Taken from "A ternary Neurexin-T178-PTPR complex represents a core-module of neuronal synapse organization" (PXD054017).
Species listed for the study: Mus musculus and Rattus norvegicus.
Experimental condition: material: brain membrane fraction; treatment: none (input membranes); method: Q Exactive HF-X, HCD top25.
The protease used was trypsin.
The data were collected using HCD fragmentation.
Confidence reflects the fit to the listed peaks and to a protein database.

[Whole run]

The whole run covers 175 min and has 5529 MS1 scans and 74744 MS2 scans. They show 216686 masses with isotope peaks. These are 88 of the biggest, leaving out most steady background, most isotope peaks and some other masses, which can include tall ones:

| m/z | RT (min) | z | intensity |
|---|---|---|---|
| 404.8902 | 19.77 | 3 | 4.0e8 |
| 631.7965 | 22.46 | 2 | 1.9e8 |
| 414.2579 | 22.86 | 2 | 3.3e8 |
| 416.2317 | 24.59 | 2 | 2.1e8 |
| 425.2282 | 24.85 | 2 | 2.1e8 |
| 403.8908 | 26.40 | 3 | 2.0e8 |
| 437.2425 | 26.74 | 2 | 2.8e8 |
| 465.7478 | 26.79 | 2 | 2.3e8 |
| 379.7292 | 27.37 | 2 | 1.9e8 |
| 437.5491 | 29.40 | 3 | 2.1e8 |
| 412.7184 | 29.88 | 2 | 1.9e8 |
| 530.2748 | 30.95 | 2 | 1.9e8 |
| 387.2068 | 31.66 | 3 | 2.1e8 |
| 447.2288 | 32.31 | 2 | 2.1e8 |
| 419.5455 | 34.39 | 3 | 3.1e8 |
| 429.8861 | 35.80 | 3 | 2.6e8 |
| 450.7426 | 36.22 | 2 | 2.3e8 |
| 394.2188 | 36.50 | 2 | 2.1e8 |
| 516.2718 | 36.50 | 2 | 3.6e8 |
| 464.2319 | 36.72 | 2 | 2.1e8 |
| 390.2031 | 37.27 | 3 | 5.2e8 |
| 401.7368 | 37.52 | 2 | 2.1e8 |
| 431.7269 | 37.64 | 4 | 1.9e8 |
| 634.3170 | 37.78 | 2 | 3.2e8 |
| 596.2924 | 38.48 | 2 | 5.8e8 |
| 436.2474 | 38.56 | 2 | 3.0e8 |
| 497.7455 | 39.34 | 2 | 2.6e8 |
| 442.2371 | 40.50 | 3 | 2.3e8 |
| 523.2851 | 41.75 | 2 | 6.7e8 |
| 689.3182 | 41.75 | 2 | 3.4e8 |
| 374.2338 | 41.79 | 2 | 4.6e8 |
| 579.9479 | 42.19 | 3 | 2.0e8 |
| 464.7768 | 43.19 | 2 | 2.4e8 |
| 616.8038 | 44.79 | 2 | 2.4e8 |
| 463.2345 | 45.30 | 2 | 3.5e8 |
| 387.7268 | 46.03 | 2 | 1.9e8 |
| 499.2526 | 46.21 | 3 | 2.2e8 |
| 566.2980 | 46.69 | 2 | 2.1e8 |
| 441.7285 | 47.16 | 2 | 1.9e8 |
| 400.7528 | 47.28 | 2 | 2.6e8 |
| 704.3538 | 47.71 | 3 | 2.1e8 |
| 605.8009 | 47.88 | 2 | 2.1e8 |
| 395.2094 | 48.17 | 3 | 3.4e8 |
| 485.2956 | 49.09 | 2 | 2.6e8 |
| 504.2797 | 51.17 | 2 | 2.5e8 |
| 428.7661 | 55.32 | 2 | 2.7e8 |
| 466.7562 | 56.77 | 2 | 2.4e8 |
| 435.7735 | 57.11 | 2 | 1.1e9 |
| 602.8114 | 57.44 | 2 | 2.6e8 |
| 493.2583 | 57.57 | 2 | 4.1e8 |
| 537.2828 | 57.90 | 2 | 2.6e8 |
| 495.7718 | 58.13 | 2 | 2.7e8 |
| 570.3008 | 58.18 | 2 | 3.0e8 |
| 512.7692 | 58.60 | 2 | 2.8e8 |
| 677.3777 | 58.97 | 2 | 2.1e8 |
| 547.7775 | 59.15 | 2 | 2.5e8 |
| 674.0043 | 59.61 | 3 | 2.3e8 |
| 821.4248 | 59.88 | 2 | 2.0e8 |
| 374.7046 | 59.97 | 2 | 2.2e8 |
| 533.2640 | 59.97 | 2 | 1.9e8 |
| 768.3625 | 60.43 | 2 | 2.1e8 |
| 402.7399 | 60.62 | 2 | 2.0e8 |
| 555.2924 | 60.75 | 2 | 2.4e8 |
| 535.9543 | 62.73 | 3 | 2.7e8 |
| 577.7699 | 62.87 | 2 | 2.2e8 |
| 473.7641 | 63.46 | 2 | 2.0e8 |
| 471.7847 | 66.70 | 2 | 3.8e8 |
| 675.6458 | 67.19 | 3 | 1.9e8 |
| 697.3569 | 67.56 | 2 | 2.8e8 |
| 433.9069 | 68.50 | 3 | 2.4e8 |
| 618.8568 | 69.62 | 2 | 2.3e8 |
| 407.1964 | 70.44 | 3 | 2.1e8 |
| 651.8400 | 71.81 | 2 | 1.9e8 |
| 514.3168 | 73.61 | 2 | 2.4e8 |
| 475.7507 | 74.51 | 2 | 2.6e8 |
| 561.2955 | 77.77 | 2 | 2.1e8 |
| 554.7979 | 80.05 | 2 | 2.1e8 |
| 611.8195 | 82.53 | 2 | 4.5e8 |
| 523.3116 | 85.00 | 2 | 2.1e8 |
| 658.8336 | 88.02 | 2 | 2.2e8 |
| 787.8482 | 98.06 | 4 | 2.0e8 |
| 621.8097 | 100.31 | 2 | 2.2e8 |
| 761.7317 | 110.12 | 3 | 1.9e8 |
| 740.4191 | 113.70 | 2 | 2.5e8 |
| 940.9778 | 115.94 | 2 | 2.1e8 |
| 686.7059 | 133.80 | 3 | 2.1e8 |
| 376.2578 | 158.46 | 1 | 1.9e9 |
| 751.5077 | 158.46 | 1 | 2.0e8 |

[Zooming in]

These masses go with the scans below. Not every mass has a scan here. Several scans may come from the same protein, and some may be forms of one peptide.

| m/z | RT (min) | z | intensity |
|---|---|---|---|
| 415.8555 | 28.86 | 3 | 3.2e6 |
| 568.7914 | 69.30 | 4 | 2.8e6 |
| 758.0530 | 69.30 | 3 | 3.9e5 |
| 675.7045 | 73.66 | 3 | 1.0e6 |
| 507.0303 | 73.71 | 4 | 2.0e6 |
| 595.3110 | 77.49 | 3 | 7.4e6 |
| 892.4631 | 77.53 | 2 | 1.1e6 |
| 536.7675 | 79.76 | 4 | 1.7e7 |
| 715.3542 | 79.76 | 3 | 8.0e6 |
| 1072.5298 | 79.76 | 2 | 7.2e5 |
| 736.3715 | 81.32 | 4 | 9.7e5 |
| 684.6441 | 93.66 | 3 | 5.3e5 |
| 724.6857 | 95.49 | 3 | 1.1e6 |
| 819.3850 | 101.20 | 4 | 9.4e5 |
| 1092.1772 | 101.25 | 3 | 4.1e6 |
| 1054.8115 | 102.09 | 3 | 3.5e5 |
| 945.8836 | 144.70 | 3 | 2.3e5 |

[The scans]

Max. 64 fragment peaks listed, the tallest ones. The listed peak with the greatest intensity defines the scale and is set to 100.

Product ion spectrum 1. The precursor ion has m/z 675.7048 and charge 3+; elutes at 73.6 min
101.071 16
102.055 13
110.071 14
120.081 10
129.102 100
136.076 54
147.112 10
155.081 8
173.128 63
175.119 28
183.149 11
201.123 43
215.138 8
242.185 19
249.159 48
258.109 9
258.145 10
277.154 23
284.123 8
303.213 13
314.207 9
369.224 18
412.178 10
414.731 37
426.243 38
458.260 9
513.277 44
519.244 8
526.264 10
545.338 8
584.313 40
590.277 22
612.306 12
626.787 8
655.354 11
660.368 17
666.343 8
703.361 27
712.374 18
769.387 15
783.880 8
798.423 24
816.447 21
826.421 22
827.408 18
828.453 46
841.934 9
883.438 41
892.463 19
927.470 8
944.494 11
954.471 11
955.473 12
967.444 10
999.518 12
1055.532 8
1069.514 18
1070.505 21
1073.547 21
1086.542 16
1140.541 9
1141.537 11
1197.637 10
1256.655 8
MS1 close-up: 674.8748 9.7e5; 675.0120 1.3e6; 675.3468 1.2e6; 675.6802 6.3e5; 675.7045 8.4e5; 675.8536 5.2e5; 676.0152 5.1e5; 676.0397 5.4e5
Annotated peaks: 175.12 y1, 303.21 y2, 545.34 y4, 660.37 y5, 828.45 y7, 414.73 y7(2+), 999.52 y9, 1086.54 y10, 1256.66 y12, 798.42 y15(2+), 841.93 y16(2+), 892.46 y17(2+), 242.19 b2, 1197.64 b12, 1069.51 y10-NH3, 258.15 internal GLS, 284.12 internal PAD, 102.06 imm(E), 1070.51 y10-NH3 M+1
Interpretation: LKTSPIEGLSGNPADLEKR
Probability: 0.99
From: Plasma membrane calcium-transporting ATPase 4 (Atp2b4, Q6Q477)
Probable second peptide in the scan: LYEQILAENEK [z=2] - 147.11 y1, 277.15 b2, 519.24 y4, 590.28 y5, 703.36 y6, 816.45 y7, 944.49 y8, 1073.55 y9

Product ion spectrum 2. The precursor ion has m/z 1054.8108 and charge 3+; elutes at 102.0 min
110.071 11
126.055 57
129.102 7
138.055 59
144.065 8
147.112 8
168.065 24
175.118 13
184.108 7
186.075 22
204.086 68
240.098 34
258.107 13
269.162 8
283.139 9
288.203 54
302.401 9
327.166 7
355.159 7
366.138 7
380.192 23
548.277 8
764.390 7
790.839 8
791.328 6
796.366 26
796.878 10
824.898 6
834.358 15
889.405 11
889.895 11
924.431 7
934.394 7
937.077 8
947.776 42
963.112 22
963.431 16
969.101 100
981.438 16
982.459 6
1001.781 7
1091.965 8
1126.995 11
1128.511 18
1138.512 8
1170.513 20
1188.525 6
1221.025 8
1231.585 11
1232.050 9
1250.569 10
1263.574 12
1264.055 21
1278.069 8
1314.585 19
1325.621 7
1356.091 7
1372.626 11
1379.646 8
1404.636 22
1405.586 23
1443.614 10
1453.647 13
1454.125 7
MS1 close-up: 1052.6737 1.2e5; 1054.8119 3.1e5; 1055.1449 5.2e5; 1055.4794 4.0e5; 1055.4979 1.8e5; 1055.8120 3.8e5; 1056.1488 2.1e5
Annotated peaks: 175.12 y1, 288.20 y2, 764.39 y6, 924.43 y7, 1128.51 y9, 1314.59 y11, 1443.61 y12, 790.84 y13(2+), 834.36 y14(2+), 934.39 y16(2+), 1127.00 y20(2+), 1170.51 y21(2+), 1263.57 y23(2+), 1356.09 y25(2+), 1404.64 y26(2+), 969.10 y27(3+), 144.07 b1, 258.11 b2, 355.16 b3, 981.44 b10, 1250.57 y11-CH4SO, 1138.51 y21-CH4SO(2+), 1372.63 y26-CH4SO(2+), 240.10 b2-H2O, 963.43 b10-H2O, 327.17 a3, 283.14 internal PGQ, 380.19 internal PPGQ, 110.07 imm(H), 791.33 y13(2+) M+1, 1264.06 y23(2+) M+1
Interpretation: [Acetyl]-TNPPGQSVSANTVAESHEGEFGC[Carbamidomethyl]TLM[Oxidation]DLR
Probability: 0.99
From: Plasma membrane calcium-transporting ATPase 4 (Atp2b4, Q6Q477)

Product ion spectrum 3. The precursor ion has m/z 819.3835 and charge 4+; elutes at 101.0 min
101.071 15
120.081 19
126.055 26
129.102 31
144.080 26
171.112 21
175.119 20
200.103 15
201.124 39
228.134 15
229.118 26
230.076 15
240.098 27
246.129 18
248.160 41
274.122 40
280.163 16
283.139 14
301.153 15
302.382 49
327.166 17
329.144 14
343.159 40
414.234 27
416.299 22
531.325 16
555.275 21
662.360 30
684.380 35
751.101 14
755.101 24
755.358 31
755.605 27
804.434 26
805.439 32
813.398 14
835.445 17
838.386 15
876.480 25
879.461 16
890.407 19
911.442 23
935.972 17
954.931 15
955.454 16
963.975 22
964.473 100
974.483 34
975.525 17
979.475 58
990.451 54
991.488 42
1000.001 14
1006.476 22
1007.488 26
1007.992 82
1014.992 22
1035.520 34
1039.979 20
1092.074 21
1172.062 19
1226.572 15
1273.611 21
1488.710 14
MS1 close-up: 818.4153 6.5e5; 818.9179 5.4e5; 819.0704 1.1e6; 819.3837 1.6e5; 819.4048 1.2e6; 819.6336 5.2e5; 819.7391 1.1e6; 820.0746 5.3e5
Compared with scan 2, the neutral mass is about 112.09 Da heavier. Shifted by that mass, divided by the ion's charge: scan 2's y6 to 876.48 (y7 here), y14(2+) to 890.41 (y15(2+) here), y16(2+) to 990.45 (y17(2+) here), y21(2+) to 1226.57 (y22(2+) here), y27(3+) to 1006.48 (y28(3+) here).
Annotated peaks: 416.30 y3, 531.33 y4, 662.36 y5, 876.48 y7, 890.41 y15(2+), 954.93 y16(2+), 990.45 y17(2+), 1039.98 y18(2+), 1226.57 y22(2+), 1006.48 y28(3+), 755.10 y28(4+), 129.10 y1-H2O, 838.39 y14-NH3(2+), 240.10 b2-H2O, 327.17 a3, 283.14 internal PGQ, 101.07 imm(Q), 120.08 imm(F), 755.36 y28(4+) M+1, 755.61 y28(4+) M+2
Interpretation: [Acetyl]-TNPPGQSVSANTVAESHEGEFGC[Carbamidomethyl]TLMDLRK
Probability: 0.90
From: Plasma membrane calcium-transporting ATPase 4 (Atp2b4, Q6Q477)

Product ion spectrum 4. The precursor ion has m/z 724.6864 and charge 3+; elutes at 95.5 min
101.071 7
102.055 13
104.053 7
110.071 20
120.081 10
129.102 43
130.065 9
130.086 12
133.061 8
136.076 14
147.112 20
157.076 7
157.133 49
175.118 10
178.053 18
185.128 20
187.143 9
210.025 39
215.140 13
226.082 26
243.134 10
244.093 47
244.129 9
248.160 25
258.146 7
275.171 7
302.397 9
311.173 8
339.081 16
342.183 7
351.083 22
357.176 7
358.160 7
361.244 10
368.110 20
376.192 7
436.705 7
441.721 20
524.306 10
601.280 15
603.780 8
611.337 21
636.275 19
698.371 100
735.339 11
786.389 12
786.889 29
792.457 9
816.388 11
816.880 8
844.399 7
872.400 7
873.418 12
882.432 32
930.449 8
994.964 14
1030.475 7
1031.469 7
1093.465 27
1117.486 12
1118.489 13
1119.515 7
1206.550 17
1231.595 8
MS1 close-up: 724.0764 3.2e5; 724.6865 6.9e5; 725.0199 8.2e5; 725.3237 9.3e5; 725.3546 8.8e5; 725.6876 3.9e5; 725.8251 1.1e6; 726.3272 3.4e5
Annotated peaks: 175.12 y1, 376.19 y4, 636.28 y6, 735.34 y7, 872.40 y8, 436.71 y8(2+), 1030.48 y10, 1117.49 y11, 786.39 y15(2+), 243.13 b2, 358.16 b3, 601.28 b5, 102.06 a1, 215.14 a2, 104.05 imm(M), 110.07 imm(H), 1031.47 y10 M+1, 1118.49 y11 M+1
Interpretation: [Formyl]-TLDKDPMLLSGTHVMEGSGR
Probability: 0.75
Competing matches: T[Formyl]LDKDPMLLSGTHVMEGSGR, probability 0.05
The doubt is over which residue is modified.
From: Plasma membrane calcium-transporting ATPase 4 (Atp2b4, Q6Q477), if the peptide is right

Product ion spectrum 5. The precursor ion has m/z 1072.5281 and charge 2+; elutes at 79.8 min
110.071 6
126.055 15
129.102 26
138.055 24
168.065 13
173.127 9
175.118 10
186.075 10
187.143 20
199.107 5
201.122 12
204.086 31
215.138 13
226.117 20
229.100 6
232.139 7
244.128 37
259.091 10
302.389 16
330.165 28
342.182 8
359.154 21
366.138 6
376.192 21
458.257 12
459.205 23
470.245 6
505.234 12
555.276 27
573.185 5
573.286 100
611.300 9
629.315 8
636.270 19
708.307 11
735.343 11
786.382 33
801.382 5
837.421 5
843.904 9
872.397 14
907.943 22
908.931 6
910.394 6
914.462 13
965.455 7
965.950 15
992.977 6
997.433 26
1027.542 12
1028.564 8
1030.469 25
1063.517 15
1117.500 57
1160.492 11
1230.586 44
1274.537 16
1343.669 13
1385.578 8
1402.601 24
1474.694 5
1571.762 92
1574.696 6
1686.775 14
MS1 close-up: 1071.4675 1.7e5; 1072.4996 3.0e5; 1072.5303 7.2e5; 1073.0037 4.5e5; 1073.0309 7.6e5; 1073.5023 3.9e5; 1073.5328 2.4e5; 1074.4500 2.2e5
Annotated peaks: 175.12 y1, 232.14 y2, 376.19 y4, 505.23 y5, 636.27 y6, 735.34 y7, 872.40 y8, 1030.47 y10, 1117.50 y11, 1230.59 y12, 1343.67 y13, 1474.69 y14, 1571.76 y15, 786.38 y15(2+), 1686.78 y16, 843.90 y16(2+), 907.94 y17(2+), 965.46 y18(2+), 215.14 b2, 330.17 b3, 458.26 b4, 573.29 b5, 801.38 b7, 914.46 b8, 1027.54 b9, 555.28 b5-H2O, 187.14 a2, 1063.52 prec-H2O(2+), 173.13 internal LS-CO, 201.12 internal LS, 229.10 internal PM, 244.13 internal DK, 342.18 internal PML, 359.15 internal DKD, 110.07 imm(H)
Interpretation: TLDKDPMLLSGTHVMEGSGR
Probability: 0.99
From: Plasma membrane calcium-transporting ATPase 4 (Atp2b4, Q6Q477)

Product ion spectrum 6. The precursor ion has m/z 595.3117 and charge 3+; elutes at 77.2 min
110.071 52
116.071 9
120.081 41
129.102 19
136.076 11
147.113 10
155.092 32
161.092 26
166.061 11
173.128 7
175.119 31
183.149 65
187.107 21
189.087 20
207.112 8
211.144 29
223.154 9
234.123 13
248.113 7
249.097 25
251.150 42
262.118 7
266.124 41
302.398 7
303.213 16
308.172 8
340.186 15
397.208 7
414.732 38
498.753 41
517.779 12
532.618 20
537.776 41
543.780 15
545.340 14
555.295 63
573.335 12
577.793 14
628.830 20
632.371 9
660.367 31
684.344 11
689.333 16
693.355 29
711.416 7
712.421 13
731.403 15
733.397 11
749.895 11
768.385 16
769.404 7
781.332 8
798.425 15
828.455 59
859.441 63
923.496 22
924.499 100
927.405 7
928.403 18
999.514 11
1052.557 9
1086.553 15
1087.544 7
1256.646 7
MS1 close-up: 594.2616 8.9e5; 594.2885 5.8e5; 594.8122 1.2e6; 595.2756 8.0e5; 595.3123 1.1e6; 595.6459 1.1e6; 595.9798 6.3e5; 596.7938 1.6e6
Compared with scan 1, the neutral mass is about 241.18 Da lighter. The peaks in common include scan 1's y4, y5, y7, y7(2+), y9, y10, y12 and y15(2+).
Annotated peaks: 175.12 y1, 303.21 y2, 545.34 y4, 660.37 y5, 731.40 y6, 828.46 y7, 414.73 y7(2+), 999.51 y9, 1086.55 y10, 543.78 y10(2+), 1256.65 y12, 628.83 y12(2+), 693.36 y13(2+), 749.90 y14(2+), 798.43 y15(2+), 532.62 y15(3+), 189.09 b2, 684.34 y13-H2O(2+), 161.09 a2, 340.19 internal PIE, 397.21 internal PIEG, 1087.54 y10 M+1
Interpretation: TSPIEGLSGNPADLEKR
Probability: 0.99
From: Plasma membrane calcium-transporting ATPase 4 (Atp2b4, Q6Q477)

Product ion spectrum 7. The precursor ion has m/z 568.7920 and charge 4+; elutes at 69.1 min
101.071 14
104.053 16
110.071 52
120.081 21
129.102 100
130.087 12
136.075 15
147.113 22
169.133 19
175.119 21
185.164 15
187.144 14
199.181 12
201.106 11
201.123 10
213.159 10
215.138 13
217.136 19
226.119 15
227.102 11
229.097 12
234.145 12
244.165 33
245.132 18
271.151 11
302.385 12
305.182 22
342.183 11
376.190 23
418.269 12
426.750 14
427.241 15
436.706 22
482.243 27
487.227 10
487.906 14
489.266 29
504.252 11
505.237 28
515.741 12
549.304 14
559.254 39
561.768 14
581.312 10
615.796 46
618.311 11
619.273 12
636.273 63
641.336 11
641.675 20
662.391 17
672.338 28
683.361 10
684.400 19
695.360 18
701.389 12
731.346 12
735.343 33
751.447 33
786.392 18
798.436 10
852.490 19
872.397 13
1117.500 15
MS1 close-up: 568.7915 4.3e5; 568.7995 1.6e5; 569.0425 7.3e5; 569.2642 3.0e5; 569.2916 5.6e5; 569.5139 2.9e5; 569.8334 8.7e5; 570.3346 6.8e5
Compared with scan 5, this peptide measures about 128.10 Da heavier. Shared peaks include scan 5's y1, y4, y5, y6, y7, y8, y11 and y15(2+). Shifted by that mass: that scan's b5 to 701.39 (b6 here).
Annotated peaks: 175.12 y1, 376.19 y4, 505.24 y5, 636.27 y6, 735.34 y7, 872.40 y8, 436.71 y8(2+), 487.23 y9(2+), 515.74 y10(2+), 1117.50 y11, 559.25 y11(2+), 615.80 y12(2+), 672.34 y13(2+), 786.39 y15(2+), 701.39 b6, 798.44 b7, 683.36 b6-H2O, 342.18 b6-H2O(2+), 641.34 b12-H2O(2+), 104.05 imm(M), 110.07 imm(H)
Interpretation: KTLDKDPMLLSGTHVMEGSGR
Probability: 0.99
From: Plasma membrane calcium-transporting ATPase 4 (Atp2b4, Q6Q477)

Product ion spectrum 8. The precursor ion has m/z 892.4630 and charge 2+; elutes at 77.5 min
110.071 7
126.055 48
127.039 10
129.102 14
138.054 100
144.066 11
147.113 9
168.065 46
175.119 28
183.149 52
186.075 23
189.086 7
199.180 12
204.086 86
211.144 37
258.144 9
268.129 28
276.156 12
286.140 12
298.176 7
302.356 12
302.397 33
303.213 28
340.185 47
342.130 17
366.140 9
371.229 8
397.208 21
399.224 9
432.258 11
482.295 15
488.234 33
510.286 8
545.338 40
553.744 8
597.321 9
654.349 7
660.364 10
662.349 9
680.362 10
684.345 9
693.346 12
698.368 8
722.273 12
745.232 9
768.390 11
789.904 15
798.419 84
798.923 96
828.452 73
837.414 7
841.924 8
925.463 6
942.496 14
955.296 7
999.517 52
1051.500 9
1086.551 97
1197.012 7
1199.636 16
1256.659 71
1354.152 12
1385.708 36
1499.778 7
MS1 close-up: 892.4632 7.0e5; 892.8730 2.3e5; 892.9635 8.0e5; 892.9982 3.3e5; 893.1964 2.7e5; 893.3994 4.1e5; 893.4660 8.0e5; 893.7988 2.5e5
Same neutral mass as scan 6, in a different charge state and at about the same time. Shared peaks include scan 6's y4, y5, y7, y9, y10, y12, y13(2+) and y15(2+).
Annotated peaks: 175.12 y1, 303.21 y2, 432.26 y3, 545.34 y4, 660.36 y5, 828.45 y7, 942.50 y8, 999.52 y9, 1086.55 y10, 1199.64 y11, 1256.66 y12, 1385.71 y13, 693.35 y13(2+), 798.42 y15(2+), 841.92 y16(2+), 189.09 b2, 286.14 b3, 399.22 b4, 698.37 b7, 925.46 y8-NH3, 684.35 y13-H2O(2+), 789.90 y15-NH3(2+), 268.13 b3-H2O, 680.36 b7-H2O, 258.14 a3, 371.23 a4, 183.15 internal PI-CO, 211.14 internal PI, 298.18 internal SPI, 340.19 internal PIE, 397.21 internal PIEG, 510.29 internal PIEGL, 597.32 internal PIEGLS, 654.35 internal PADLEK, 798.92 y15(2+) M+1
Interpretation: TSPIEGLSGNPADLEKR
Probability: 0.99
From: Plasma membrane calcium-transporting ATPase 4 (Atp2b4, Q6Q477)

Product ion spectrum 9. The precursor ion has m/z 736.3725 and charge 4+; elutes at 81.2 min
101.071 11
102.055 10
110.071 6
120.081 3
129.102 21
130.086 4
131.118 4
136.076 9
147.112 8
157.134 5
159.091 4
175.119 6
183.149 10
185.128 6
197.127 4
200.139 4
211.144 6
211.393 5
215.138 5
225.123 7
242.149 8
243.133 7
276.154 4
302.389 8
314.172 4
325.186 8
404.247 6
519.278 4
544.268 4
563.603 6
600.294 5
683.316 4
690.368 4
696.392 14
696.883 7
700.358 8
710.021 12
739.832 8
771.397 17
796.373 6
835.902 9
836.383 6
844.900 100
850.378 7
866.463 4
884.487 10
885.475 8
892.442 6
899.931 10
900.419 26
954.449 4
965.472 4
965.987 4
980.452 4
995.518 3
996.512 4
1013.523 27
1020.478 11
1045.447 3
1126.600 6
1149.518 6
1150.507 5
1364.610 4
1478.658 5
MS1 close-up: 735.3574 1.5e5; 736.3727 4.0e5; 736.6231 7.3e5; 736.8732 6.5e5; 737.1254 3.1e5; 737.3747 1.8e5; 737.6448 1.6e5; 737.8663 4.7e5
Annotated peaks: 147.11 y1, 276.15 y2, 404.25 y3, 519.28 y4, 850.38 y7, 1020.48 y9, 1149.52 y10, 1364.61 y12, 1478.66 y13, 739.83 y13(2+), 796.37 y14(2+), 844.90 y15(2+), 563.60 y15(3+), 965.47 y17(2+), 200.14 b2, 544.27 b5, 700.36 b7, 771.40 b8, 884.49 b9, 1013.52 b10, 1126.60 b11, 129.10 y1-H2O, 130.09 y1-NH3, 835.90 y15-H2O(2+), 836.38 y15-NH3(2+), 899.93 y16-H2O(2+), 900.42 y16-NH3(2+), 866.46 b9-H2O, 995.52 b10-H2O, 157.13 internal AL-CO, 183.15 internal PL-CO, 185.13 internal AL, 211.14 internal PL, 215.14 internal LE-CO, 225.12 internal LE-H2O, 242.15 internal IQ, 243.13 internal LE, 314.17 internal ALE, 325.19 internal PLN, 101.07 imm(Q), 102.06 imm(E), 965.99 y17(2+) M+1, 996.51 b10-H2O M+1, 1150.51 y10 M+1
Interpretation: AKTQDGVALEIQPLNSQEGLDSEDKEK
Probability: 0.99
From: Plasma membrane calcium-transporting ATPase 4 (Atp2b4, Q6Q477)

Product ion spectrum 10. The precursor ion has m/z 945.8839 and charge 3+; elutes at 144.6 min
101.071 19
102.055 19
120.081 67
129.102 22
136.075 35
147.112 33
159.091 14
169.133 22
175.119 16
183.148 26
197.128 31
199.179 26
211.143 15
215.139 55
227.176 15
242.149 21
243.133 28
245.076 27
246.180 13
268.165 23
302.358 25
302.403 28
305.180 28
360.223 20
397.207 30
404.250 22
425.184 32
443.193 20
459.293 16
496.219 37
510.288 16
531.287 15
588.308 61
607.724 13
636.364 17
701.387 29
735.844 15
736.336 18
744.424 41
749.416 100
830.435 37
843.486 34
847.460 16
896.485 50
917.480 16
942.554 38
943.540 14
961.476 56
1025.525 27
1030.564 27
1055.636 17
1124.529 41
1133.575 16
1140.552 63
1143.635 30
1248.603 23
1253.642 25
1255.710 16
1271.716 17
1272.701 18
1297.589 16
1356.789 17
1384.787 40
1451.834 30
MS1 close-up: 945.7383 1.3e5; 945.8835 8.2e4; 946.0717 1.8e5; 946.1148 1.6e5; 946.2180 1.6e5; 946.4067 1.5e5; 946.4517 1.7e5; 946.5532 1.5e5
Annotated peaks: 147.11 y1, 459.29 y4, 744.42 y7, 843.49 y8, 942.55 y9, 1055.64 y10, 1255.71 y12, 1451.83 y14, 917.48 b8, 1030.56 b9, 1143.64 b10, 1271.72 b11, 636.36 b11(2+), 1384.79 b12, 129.10 y1-H2O, 1356.79 a12, 268.17 internal PVA, 397.21 internal PVAE, 510.29 internal PVAEI, 101.07 imm(Q), 102.06 imm(E), 120.08 imm(F), 1272.70 b11 M+1
Interpretation: FSIIRN[Deamidated]GQLIQLPVAEIVVGDIAQIK
Probability: 0.75
From: Plasma membrane calcium-transporting ATPase 4 (Atp2b4, Q6Q477), if the peptide is right

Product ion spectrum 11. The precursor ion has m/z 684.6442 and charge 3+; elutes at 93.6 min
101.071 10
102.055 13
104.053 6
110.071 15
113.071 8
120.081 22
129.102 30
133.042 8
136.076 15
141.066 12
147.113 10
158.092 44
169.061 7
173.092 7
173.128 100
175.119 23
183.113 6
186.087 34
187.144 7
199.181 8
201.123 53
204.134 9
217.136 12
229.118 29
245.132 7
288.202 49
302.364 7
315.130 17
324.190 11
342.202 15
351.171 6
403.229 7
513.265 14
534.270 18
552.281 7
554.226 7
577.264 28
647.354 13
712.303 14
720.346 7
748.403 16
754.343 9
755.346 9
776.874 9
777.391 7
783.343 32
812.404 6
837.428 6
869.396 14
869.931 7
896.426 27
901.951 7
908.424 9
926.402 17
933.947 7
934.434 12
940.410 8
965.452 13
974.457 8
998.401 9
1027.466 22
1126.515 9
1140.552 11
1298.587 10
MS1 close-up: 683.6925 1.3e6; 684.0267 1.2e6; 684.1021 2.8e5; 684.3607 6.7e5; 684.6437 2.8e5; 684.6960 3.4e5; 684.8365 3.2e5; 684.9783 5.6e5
Annotated peaks: 175.12 y1, 288.20 y2, 403.23 y3, 534.27 y4, 647.35 y5, 748.40 y6, 908.42 y7, 965.45 y8, 1298.59 y11, 926.40 y16(2+), 201.12 b2, 754.34 b7, 158.09 y1-NH3, 183.11 b2-H2O, 173.13 a2, 217.14 internal LM-CO, 229.12 internal DL, 245.13 internal LM, 102.06 imm(E), 104.05 imm(M), 110.07 imm(H), 120.08 imm(F), 133.04 imm(C(cam))
Interpretation: TVAESHEGEFGC[Carbamidomethyl]TLMDLR
Probability: 0.99
From: Plasma membrane calcium-transporting ATPase 4 (Atp2b4, Q6Q477)

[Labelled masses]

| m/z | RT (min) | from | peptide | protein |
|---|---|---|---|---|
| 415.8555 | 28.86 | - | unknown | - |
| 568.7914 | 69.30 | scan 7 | KTLDKDPMLLSGTHVMEGSGR | Atp2b4 |
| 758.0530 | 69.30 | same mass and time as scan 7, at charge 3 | KTLDKDPMLLSGTHVMEGSGR | Atp2b4 |
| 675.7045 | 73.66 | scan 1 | LKTSPIEGLSGNPADLEKR | Atp2b4 |
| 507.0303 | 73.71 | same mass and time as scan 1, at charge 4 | LKTSPIEGLSGNPADLEKR | Atp2b4 |
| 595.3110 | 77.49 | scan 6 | TSPIEGLSGNPADLEKR | Atp2b4 |
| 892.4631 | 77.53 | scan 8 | TSPIEGLSGNPADLEKR | Atp2b4 |
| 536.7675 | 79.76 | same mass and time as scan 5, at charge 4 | TLDKDPMLLSGTHVMEGSGR | Atp2b4 |
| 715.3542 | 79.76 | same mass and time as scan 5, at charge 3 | TLDKDPMLLSGTHVMEGSGR | Atp2b4 |
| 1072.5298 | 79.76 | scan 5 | TLDKDPMLLSGTHVMEGSGR | Atp2b4 |
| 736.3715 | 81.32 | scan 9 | AKTQDGVALEIQPLNSQEGLDSEDKEK | Atp2b4 |
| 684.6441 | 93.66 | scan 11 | TVAESHEGEFGC[Carbamidomethyl]TLMDLR | Atp2b4 |
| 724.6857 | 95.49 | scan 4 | [Formyl]-TLDKDPMLLSGTHVMEGSGR (uncertain) | Atp2b4, if the peptide is right |
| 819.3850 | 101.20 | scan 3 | [Acetyl]-TNPPGQSVSANTVAESHEGEFGC[Carbamidomethyl]TLMDLRK | Atp2b4 |
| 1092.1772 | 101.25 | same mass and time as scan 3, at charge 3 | [Acetyl]-TNPPGQSVSANTVAESHEGEFGC[Carbamidomethyl]TLMDLRK | Atp2b4 |
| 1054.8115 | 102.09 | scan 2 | [Acetyl]-TNPPGQSVSANTVAESHEGEFGC[Carbamidomethyl]TLM[Oxidation]DLR | Atp2b4 |
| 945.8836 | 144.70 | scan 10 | FSIIRN[Deamidated]GQLIQLPVAEIVVGDIAQIK (uncertain) | Atp2b4, if the peptide is right |

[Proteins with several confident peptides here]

- Scans 1, 2, 3, 5, 6, 7, 8, 9 and 11: 8 peptides of Plasma membrane calcium-transporting ATPase 4 (Atp2b4, Q6Q477). These scans cover residues 2-31, 58-76, 248-268 and 314-340 of its 1205 residues. Scans 4 and 10 may belong here too.